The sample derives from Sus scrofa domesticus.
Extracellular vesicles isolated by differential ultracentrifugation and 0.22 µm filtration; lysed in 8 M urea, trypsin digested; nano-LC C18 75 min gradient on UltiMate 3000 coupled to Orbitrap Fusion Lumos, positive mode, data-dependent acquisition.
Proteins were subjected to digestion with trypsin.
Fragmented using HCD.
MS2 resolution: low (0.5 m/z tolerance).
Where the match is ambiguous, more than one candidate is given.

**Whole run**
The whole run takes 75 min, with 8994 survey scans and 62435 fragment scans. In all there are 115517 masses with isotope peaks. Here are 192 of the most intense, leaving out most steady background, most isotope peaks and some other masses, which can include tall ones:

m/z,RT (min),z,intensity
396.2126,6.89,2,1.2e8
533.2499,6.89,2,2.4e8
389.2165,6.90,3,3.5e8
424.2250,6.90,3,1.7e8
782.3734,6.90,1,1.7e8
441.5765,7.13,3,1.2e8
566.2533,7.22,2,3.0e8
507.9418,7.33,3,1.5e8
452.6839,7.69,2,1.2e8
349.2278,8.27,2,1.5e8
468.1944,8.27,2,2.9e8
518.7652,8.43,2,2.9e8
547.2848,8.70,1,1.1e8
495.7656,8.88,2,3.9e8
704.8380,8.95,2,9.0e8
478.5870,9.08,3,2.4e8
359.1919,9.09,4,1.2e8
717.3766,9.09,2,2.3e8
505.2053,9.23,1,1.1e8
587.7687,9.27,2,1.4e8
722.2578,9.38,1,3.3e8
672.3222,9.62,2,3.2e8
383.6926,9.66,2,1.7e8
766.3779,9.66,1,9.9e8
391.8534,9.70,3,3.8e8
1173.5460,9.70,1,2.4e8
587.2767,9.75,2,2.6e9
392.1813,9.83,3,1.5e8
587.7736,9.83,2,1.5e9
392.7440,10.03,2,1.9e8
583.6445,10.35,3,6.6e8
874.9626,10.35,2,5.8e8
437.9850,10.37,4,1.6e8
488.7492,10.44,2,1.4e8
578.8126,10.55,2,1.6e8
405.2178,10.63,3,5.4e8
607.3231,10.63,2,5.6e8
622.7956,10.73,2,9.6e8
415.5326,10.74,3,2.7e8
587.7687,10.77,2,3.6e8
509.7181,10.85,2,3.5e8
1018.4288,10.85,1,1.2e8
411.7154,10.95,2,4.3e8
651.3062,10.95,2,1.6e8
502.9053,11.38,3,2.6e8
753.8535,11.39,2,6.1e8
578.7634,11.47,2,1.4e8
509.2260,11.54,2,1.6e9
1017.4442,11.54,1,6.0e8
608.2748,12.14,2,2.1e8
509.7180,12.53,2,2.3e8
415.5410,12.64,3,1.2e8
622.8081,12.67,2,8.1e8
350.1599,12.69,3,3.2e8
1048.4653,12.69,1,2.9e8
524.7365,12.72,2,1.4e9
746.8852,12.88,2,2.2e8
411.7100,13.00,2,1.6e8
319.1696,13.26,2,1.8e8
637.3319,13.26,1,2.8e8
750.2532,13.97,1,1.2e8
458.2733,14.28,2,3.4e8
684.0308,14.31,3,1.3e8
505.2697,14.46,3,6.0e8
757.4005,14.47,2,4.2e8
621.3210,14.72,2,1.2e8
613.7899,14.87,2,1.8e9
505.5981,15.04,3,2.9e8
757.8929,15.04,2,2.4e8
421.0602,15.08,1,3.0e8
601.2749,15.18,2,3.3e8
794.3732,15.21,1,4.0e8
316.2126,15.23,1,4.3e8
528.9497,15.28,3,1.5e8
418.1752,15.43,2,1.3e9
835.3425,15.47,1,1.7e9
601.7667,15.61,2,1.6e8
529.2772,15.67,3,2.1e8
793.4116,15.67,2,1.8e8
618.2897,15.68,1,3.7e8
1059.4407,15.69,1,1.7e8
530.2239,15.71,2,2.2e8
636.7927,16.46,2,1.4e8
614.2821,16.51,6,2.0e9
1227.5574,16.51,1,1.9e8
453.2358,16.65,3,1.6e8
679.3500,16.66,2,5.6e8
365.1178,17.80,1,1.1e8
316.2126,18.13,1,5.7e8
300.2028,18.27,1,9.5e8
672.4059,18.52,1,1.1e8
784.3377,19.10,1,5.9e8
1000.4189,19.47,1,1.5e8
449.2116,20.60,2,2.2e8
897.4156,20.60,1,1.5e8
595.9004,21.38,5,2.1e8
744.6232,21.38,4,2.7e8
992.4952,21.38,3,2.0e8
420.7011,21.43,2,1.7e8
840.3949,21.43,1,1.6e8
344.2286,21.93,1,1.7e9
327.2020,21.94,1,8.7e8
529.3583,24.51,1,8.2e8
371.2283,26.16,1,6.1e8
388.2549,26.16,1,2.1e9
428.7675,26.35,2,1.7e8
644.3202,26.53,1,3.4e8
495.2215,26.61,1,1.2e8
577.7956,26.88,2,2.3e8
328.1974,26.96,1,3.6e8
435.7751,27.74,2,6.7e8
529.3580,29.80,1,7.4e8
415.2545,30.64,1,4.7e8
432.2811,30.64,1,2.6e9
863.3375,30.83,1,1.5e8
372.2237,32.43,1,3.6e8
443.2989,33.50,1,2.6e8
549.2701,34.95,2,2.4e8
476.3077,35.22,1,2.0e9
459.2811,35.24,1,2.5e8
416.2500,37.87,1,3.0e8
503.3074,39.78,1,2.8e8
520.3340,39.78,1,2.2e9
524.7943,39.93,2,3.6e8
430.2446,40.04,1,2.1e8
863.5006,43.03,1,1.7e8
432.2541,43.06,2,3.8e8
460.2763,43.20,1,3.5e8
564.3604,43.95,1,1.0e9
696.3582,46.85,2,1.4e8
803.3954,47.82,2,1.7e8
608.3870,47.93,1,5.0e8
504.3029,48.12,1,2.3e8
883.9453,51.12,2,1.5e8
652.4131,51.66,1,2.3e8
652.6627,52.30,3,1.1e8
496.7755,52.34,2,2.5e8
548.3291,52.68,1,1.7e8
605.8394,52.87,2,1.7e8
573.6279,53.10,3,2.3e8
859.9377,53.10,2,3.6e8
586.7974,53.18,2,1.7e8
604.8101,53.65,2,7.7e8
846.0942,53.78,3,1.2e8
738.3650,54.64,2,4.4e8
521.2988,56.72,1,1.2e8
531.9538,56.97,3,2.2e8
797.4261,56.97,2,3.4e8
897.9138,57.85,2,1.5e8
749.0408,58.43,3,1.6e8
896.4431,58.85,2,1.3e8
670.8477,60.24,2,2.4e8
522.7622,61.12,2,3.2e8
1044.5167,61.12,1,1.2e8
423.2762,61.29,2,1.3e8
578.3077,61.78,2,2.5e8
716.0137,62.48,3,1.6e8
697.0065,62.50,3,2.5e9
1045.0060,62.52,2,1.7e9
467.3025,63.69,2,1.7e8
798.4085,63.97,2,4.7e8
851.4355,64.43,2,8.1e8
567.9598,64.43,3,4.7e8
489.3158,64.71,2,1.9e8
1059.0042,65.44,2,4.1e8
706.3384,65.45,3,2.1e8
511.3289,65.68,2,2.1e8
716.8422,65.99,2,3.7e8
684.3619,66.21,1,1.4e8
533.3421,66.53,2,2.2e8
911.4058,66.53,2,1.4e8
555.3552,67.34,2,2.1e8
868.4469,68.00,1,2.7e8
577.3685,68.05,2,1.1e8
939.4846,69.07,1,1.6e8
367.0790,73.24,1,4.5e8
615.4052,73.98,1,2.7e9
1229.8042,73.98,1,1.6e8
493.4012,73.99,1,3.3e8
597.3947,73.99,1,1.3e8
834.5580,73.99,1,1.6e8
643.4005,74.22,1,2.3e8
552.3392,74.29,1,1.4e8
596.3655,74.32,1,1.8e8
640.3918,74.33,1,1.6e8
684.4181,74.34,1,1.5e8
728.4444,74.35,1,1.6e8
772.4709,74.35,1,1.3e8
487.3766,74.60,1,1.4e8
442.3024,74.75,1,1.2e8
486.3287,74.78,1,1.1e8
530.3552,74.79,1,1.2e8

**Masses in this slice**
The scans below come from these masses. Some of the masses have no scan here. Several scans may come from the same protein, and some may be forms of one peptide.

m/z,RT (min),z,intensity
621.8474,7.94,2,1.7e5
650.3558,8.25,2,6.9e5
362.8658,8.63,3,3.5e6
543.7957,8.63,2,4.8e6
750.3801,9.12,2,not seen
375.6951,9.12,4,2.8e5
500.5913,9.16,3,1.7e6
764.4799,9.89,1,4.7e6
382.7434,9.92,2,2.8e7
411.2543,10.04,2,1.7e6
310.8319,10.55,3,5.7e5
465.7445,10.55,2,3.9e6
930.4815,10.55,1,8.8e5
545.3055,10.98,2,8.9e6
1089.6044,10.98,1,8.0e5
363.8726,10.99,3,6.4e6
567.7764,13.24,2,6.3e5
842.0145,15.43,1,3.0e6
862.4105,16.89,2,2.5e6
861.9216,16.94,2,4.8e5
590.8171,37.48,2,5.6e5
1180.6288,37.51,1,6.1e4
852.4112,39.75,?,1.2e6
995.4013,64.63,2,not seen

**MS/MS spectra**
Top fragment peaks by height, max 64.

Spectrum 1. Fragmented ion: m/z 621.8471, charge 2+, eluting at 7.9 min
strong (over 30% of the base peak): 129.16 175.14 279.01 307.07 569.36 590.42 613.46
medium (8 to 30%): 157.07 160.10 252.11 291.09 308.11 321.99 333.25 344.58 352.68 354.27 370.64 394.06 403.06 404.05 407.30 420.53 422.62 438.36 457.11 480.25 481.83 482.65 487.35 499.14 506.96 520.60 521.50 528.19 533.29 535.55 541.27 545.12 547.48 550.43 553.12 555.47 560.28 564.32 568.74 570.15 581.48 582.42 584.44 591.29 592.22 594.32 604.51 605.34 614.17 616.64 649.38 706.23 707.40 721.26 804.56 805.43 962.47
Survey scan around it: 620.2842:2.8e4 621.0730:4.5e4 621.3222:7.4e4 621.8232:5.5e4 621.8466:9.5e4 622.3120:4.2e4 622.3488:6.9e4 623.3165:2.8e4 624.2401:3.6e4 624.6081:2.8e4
Identified fragments: -
Candidate peptides: none found

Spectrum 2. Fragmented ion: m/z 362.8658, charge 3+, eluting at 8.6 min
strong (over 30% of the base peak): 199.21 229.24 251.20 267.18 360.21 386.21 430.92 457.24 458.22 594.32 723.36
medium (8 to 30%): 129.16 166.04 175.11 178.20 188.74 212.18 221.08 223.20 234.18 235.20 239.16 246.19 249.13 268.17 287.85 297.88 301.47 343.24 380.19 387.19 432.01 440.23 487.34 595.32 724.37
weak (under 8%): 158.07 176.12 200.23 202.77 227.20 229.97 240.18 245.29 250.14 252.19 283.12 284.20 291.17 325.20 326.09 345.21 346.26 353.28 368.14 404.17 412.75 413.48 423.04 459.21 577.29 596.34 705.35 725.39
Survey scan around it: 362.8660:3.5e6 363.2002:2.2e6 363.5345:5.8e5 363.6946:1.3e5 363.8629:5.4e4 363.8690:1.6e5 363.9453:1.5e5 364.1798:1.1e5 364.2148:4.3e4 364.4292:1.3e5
Identified fragments:
  158.07 y1-NH3
  175.11 y1
  199.21 a2
  227.20 b2
  229.24 y4++
  246.19 y2
  297.88 y5++
  360.21 y3
  430.92 y7++
  440.23 y4-NH3
  457.24 y4
  458.22 y4 iso1
  487.34 y8++
  577.29 y5-NH3
  594.32 y5
  595.32 y5 iso1
  705.35 y6-H2O
  723.36 y6
  724.37 y6 iso1
Candidate peptides: {"LLHEHPNAR": "99%"}
Source protein: C-type natriuretic peptide (NPPC, P18104)

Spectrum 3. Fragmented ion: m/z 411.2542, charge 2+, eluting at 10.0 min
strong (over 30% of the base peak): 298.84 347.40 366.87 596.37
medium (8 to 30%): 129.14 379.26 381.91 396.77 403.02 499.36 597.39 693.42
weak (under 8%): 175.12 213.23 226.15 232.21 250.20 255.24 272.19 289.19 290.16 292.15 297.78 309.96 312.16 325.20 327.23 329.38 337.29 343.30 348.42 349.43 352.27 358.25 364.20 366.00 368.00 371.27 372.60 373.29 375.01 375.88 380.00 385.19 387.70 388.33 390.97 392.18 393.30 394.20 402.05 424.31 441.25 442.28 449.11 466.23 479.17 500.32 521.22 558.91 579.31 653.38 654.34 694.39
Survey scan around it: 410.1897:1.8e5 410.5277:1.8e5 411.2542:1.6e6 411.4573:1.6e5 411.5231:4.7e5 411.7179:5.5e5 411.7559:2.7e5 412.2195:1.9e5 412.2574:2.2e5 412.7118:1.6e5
Identified fragments:
  129.14 b2
  175.12 y1
  226.15 b3
  272.19 y2
  298.84 y5++
  347.40 y6++
  371.27 y3
  403.02 parent-NH3++
  499.36 y4
  500.32 y4 iso1
  596.37 y5
  597.39 y5 iso1
  693.42 y6
  694.39 y6 iso1
Candidate peptides: {"GAPPKVPR": "99%"}
Source protein: C-type natriuretic peptide (NPPC, P18104)

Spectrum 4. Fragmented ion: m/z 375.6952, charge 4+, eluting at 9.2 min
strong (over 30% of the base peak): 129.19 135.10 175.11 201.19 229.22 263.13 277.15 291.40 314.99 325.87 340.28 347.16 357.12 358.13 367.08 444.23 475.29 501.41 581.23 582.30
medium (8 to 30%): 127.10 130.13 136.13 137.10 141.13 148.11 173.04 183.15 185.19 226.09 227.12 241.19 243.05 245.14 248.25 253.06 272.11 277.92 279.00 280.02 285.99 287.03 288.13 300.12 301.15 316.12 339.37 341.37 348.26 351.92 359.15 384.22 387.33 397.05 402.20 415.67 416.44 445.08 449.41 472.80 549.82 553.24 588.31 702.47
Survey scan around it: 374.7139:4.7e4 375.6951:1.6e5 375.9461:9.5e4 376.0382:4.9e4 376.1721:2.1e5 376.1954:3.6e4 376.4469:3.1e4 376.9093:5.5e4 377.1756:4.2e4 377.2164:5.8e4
Identified fragments:
  173.04 b2
  175.11 y1
  347.16 y3
  367.08 y12+++
  384.22 b4-H2O
  402.20 b4
  415.67 y8++
  444.23 y9++
  472.80 y10++
  475.29 y4
  501.41 y11++
  549.82 y12++
  588.31 y5
  702.47 y6
Candidate peptides: {"GDKTPGGGGANLKGDR": "99%"}
Source protein: C-type natriuretic peptide (NPPC, P18104)

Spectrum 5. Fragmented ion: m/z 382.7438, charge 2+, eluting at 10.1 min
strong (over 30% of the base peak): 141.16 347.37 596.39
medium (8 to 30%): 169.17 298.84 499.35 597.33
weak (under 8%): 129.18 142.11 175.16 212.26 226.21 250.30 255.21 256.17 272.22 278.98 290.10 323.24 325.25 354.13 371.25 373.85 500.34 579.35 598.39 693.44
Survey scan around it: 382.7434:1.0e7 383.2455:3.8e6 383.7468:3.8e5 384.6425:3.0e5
Relative to scan 3, the neutral mass is about 57.02 Da lighter. The peaks in common include scan 3's y1, y2, y3, y4, y5, y5++, y6 and y6++. Moved by the same mass: that scan's b3 to 169.17 (b2 here).
Identified fragments:
  141.16 a2
  169.17 b2
  175.16 y1
  255.21 y2-NH3
  272.22 y2
  298.84 y5++
  347.37 y6++
  371.25 y3
  499.35 y4
  500.34 y4 iso1
  579.35 y5-NH3
  596.39 y5
  597.33 y5 iso1
  693.44 y6
Candidate peptides: {"APPKVPR": "99%"}
Source protein: C-type natriuretic peptide (NPPC, P18104)

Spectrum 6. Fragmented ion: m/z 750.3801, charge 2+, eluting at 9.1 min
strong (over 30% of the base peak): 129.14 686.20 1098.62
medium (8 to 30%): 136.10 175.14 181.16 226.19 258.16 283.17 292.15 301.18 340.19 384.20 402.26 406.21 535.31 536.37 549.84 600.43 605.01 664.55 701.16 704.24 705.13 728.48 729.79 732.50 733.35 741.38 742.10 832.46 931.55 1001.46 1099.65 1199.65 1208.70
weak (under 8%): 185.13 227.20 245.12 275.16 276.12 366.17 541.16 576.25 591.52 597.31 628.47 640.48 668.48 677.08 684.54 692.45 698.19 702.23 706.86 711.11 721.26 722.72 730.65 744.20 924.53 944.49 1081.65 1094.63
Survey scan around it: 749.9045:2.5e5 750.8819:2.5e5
Same neutral mass as scan 4, in a different charge state and at about the same time. Shared peaks include scan 4's b4, y1 and y12++.
Identified fragments:
  175.14 y1
  283.17 b3-H2O
  301.18 b3
  384.20 b4-H2O
  402.26 b4
  549.84 y12++
  600.43 y13++
  664.55 y14++
  684.54 y6-H2O
  741.38 parent-H2O++
  944.49 y10
  1001.46 y11
  1081.65 y12-NH3
  1098.62 y12
  1099.65 y12 iso1
  1199.65 y13
Candidate peptides: {"GDKTPGGGGANLKGDR": "90%"}
Source protein: C-type natriuretic peptide (NPPC, P18104)

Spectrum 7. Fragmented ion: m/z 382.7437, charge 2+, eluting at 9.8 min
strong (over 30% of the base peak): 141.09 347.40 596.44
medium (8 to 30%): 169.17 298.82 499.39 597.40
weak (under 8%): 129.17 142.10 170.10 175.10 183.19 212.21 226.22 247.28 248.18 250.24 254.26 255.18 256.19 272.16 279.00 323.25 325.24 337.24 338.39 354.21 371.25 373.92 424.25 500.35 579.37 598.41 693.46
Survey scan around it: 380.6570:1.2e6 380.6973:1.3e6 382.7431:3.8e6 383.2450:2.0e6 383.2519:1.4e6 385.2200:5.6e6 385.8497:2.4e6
Same precursor as scan 5 and at about the same time. Shared peaks include that scan's y1, y2, y3, y4, y5, y5++, y6 and y6++.
Identified fragments:
  141.09 a2
  169.17 b2
  175.10 y1
  255.18 y2-NH3
  272.16 y2
  298.82 y5++
  347.40 y6++
  371.25 y3
  499.39 y4
  500.35 y4 iso1
  579.37 y5-NH3
  596.44 y5
  597.40 y5 iso1
  693.46 y6
Candidate peptides: {"APPKVPR": "99%"}
Source protein: C-type natriuretic peptide (NPPC, P18104)

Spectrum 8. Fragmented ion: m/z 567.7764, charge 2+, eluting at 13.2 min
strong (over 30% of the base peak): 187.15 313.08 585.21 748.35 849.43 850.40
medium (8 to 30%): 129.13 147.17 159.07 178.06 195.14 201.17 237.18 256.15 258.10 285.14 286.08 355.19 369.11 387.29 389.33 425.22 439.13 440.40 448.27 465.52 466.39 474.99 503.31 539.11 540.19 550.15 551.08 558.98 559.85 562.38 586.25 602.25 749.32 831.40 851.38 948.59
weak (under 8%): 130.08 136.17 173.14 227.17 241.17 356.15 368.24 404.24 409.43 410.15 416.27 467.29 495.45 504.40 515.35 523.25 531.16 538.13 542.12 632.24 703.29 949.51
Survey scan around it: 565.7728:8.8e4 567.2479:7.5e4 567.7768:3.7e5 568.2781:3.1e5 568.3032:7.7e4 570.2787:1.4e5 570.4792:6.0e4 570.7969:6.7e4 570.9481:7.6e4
Identified fragments:
  129.13 y1-H2O
  136.17 immonium Y
  147.17 y1
  159.07 a2
  187.15 b2
  201.17 y2-NH3
  258.10 a3
  286.08 b3
  355.19 y3
  369.11 b4-H2O
  387.29 b4
  425.22 y7++
  474.99 y8++
  550.15 b5
  558.98 parent-H2O++
  585.21 y5
  586.25 y5 iso1
  748.35 y6
  749.32 y6 iso1
  831.40 y7-H2O
  849.43 y7
  850.40 y7 iso1
  948.59 y8
  949.51 y8 iso1
Candidate peptides: {"DAVTYTEHAK": "90%"}
Source protein: Histone H4 (P62802)

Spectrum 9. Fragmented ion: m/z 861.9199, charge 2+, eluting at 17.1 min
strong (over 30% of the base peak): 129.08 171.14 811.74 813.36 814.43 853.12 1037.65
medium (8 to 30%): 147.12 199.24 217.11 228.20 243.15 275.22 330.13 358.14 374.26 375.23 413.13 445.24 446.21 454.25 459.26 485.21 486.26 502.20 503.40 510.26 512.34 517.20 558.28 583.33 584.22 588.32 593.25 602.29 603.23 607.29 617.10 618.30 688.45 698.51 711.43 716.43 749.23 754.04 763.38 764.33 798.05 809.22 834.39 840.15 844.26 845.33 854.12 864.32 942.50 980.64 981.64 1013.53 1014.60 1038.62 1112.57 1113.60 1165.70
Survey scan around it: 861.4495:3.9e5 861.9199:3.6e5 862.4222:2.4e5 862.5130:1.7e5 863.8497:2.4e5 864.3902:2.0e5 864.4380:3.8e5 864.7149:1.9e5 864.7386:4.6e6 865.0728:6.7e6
Identified fragments:
  129.08 y1-H2O
  147.12 y1
  171.14 a2
  199.24 b2
  275.22 y2
  446.21 y5
  454.25 a5
  517.20 y6
  583.33 a6
  588.32 y7
  593.25 b6-H2O
  716.43 y8
  763.38 b8-H2O
  811.74 y17++
  813.36 y9
  814.43 y9 iso1
  853.12 parent-H2O++
  942.50 y10
  1013.53 y11
  1014.60 y11 iso1
  1112.57 y12
Candidate peptides: {"TPPGEEVAEPQAAGGGQK": "99%"}
Source protein: C-type natriuretic peptide (NPPC, P18104)

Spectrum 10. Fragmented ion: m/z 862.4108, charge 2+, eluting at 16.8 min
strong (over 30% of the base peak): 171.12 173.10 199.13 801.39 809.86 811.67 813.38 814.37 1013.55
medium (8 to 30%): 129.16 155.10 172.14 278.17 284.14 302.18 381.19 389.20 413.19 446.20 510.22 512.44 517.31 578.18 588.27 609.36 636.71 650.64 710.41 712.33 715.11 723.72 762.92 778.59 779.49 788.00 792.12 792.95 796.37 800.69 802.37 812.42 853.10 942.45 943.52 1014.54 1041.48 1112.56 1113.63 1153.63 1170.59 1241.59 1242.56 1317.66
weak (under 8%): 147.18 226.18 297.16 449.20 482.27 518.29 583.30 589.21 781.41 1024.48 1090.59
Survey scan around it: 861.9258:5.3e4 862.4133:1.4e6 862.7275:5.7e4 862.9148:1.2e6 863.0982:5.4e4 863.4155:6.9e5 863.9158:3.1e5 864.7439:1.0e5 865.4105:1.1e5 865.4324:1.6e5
Relative to scan 9, the neutral mass is about 0.98 Da heavier. Shared peaks include scan 9's b2, y1, y5, y6, y7 and y17++.
Identified fragments:
  147.18 y1
  171.12 a2
  199.13 b2
  278.17 b3-H2O
  389.20 y4
  446.20 y5
  482.27 b5
  517.31 y6
  518.29 y6 iso1
  583.30 a6
  588.27 y7
  589.21 y7 iso1
  710.41 b7
  715.11 y15++
  781.41 b8
  796.37 y9-H2O
  811.67 y17++
  814.37 y9
  1242.56 y13
  1317.66 b14-H2O
Candidate peptides: {"TPPGEEVAEPQ[Deamidated]AAGGGQK": "55%", "TPPGEEVAEPQAAGGGQK as its M+1 isotope": "40%"}
The 1 Da shift has two readings: isotope or deamidation.
Source protein: C-type natriuretic peptide (NPPC, P18104)

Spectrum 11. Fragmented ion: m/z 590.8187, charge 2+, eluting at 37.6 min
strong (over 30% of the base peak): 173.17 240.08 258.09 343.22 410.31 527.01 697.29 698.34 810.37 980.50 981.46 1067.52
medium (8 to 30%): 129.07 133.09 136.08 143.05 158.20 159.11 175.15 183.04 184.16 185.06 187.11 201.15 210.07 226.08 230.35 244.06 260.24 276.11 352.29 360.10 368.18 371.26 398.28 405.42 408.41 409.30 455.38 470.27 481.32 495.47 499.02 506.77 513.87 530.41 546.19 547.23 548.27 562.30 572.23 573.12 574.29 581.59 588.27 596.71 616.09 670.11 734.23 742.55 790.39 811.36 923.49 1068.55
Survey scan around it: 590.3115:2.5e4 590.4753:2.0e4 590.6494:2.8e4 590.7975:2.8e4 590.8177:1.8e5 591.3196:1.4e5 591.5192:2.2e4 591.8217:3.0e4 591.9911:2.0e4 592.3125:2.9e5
Identified fragments:
  136.08 immonium Y
  173.17 a2
  175.15 y1
  183.04 b2-H2O
  201.15 b2
  240.08 b3-H2O
  258.09 b3
  276.11 y2
  343.22 a4
  371.26 b4
  697.29 y5
  698.34 y5 iso1
  810.37 y6
  811.36 y6 iso1
  923.49 y7
  980.50 y8
  981.46 y8 iso1
  1067.52 y9
  1068.55 y9 iso1
Candidate peptides: {"ISGLIYEETR": "99%"}
Source protein: Histone H4 (P62802)

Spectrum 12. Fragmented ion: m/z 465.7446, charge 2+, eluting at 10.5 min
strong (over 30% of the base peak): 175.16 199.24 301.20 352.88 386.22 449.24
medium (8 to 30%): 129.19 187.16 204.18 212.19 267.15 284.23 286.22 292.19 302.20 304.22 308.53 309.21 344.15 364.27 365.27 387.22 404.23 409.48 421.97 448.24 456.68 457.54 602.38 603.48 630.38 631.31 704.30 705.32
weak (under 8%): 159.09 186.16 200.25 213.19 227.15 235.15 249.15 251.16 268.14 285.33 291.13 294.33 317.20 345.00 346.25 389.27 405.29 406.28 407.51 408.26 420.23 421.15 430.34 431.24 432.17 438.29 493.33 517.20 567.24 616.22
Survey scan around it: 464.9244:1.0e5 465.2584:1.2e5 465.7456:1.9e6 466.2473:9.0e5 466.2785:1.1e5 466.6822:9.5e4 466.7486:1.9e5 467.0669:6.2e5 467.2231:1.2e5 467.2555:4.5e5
Compared with scan 2, the neutral mass is about 156.10 Da lighter. Recurring here: scan 2's b2. Shifted by that mass, divided by the ion's charge: scan 2's y3 to 204.18 (y2 here), y4 to 301.20 (y3 here), y5 to 438.29 (y4 here), y6 to 567.24 (y5 here), y7++ to 352.88 (y6++ here).
Identified fragments:
  186.16 y2-H2O
  187.16 y2-NH3
  199.24 a2
  204.18 y2
  227.15 b2
  284.23 y5++ or y3-NH3
  301.20 y3
  346.25 b3-H2O
  352.88 y6++
  364.27 b3
  409.48 y7++
  438.29 y4
  456.68 parent-H2O++
  493.33 b4
  567.24 y5
  630.38 b5
  704.30 y6
Candidate peptides: {"LLHEHPNA": "99%"}
Source protein: C-type natriuretic peptide (NPPC, P18104)

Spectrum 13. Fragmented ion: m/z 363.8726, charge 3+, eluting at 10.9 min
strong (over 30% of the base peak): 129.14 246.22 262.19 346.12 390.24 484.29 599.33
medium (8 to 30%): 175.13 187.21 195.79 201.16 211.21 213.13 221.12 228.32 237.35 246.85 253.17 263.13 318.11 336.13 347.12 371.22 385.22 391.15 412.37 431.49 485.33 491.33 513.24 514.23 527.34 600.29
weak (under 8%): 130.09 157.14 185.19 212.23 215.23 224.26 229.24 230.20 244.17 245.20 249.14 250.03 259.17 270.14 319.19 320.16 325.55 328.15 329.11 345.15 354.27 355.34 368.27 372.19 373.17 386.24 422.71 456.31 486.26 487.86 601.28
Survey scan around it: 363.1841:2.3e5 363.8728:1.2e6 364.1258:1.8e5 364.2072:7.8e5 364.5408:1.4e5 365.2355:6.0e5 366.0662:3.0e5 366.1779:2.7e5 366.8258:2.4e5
Identified fragments:
  157.14 y1-H2O
  175.13 y1
  195.79 y3++
  201.16 a2
  244.17 y2-H2O
  246.22 y4++
  262.19 y2
  385.22 b3
  386.24 b3 iso1
  390.24 y3
  391.15 y3 iso1
  431.49 y7++
  484.29 b4
  485.33 b4 iso1
  487.86 y8++
  491.33 y4
  599.33 b5
  600.29 b5 iso1
Candidate peptides: {"DLRVDTKSR": "99%"}
Source protein: C-type natriuretic peptide (NPPC, P18104)

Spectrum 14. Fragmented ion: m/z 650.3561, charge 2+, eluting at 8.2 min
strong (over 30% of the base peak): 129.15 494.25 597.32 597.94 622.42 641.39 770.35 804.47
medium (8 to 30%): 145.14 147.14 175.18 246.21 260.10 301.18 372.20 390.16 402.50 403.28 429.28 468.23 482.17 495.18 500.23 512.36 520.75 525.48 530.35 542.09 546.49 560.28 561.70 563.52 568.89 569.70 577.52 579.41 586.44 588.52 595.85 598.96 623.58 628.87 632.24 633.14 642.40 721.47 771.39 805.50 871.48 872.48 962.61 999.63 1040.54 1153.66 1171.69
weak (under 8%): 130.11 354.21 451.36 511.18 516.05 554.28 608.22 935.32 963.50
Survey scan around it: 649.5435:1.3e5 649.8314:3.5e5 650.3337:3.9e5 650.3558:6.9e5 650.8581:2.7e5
Identified fragments:
  129.15 y1-H2O
  147.14 y1
  260.10 y2
  301.18 b3
  429.28 b4
  500.23 y11++
  512.36 b5-H2O
  530.35 b5
  577.52 b13++ or y13-H2O++
  586.44 y13++
  641.39 parent-H2O++
  770.35 y9
  771.39 y9 iso1
  871.48 y10
  872.48 y10 iso1
  999.63 y11
  1040.54 b12
  1153.66 b13
  1171.69 y13
Candidate peptides: {"KGDKTPGGGGANLK": "90%"}
Source protein: C-type natriuretic peptide (NPPC, P18104)

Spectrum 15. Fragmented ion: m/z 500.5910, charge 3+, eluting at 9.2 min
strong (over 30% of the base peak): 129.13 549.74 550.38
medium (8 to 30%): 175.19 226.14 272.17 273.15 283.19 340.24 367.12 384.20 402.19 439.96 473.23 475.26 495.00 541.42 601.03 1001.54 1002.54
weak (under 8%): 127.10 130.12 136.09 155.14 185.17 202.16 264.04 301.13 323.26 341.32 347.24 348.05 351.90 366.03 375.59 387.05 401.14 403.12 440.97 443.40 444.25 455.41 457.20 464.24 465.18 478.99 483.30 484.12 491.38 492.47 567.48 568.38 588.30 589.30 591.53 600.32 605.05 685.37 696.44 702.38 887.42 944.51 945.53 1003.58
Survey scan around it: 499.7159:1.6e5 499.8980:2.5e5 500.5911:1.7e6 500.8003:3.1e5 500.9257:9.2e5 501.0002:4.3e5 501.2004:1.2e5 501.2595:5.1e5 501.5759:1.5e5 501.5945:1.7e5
Same neutral mass as scan 4, at another charge and at about the same time. The peaks in common include scan 4's y3, y4, y5, y6, y9++, y10++, y12++ and y12+++.
Identified fragments:
  175.19 y1
  272.17 y2-H2O
  283.19 b3-H2O
  301.13 b3
  347.24 y3
  367.12 y12+++
  384.20 b4-H2O
  402.19 b4
  444.25 y9++
  473.23 y10++
  475.26 y4
  549.74 y12++
  588.30 y5
  600.32 y13++
  685.37 y6-NH3
  702.38 y6
  887.42 y9
  944.51 y10
  1001.54 y11
  1002.54 y11 iso1
Candidate peptides: {"GDKTPGGGGANLKGDR": "99%"}
Source protein: C-type natriuretic peptide (NPPC, P18104)

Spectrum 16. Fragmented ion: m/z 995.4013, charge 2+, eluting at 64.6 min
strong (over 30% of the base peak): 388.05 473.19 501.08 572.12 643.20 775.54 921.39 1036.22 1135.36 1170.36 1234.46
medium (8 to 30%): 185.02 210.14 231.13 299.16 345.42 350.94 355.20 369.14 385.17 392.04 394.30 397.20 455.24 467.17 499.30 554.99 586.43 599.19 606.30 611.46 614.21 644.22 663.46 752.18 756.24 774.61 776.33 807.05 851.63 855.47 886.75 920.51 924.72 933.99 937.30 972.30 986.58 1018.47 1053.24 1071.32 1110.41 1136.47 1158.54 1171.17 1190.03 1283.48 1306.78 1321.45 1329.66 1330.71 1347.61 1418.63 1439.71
Identified fragments: -
Candidate peptides: unassigned

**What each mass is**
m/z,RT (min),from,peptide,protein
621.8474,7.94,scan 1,unknown,-
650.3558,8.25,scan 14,KGDKTPGGGGANLK,NPPC
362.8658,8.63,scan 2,LLHEHPNAR,NPPC
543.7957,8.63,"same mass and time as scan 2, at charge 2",LLHEHPNAR,NPPC
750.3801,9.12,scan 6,GDKTPGGGGANLKGDR,NPPC
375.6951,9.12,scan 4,GDKTPGGGGANLKGDR,NPPC
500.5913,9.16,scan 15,GDKTPGGGGANLKGDR,NPPC
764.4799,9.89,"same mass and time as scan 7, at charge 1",APPKVPR,NPPC
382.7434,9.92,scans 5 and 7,APPKVPR,NPPC
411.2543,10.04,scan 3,GAPPKVPR,NPPC
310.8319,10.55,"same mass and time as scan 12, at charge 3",LLHEHPNA,NPPC
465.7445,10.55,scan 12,LLHEHPNA,NPPC
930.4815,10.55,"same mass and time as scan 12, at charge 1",LLHEHPNA,NPPC
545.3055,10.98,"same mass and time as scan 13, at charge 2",DLRVDTKSR,NPPC
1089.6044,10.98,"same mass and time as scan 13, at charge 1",DLRVDTKSR,NPPC
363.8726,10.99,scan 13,DLRVDTKSR,NPPC
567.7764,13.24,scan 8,DAVTYTEHAK,Histone H4 (P62802)
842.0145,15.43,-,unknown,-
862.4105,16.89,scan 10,TPPGEEVAEPQ[Deamidated]AAGGGQK (uncertain),NPPC
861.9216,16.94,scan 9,TPPGEEVAEPQAAGGGQK,NPPC
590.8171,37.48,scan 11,ISGLIYEETR,Histone H4 (P62802)
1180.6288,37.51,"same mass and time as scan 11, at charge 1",ISGLIYEETR,Histone H4 (P62802)
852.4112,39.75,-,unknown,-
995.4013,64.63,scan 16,unknown,-

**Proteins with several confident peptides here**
- Scans 2, 3, 4, 5, 6, 7, 9, 10, 12, 13, 14 and 15: 8 peptides of C-type natriuretic peptide (NPPC, P18104). These scans cover residues 26-68, 74-82 and 88-96 of its 126 residues.
- Scans 8 and 11: 2 peptides of Histone H4 (P62802). These scans cover residues 47-56 and 69-78 of its 103 residues.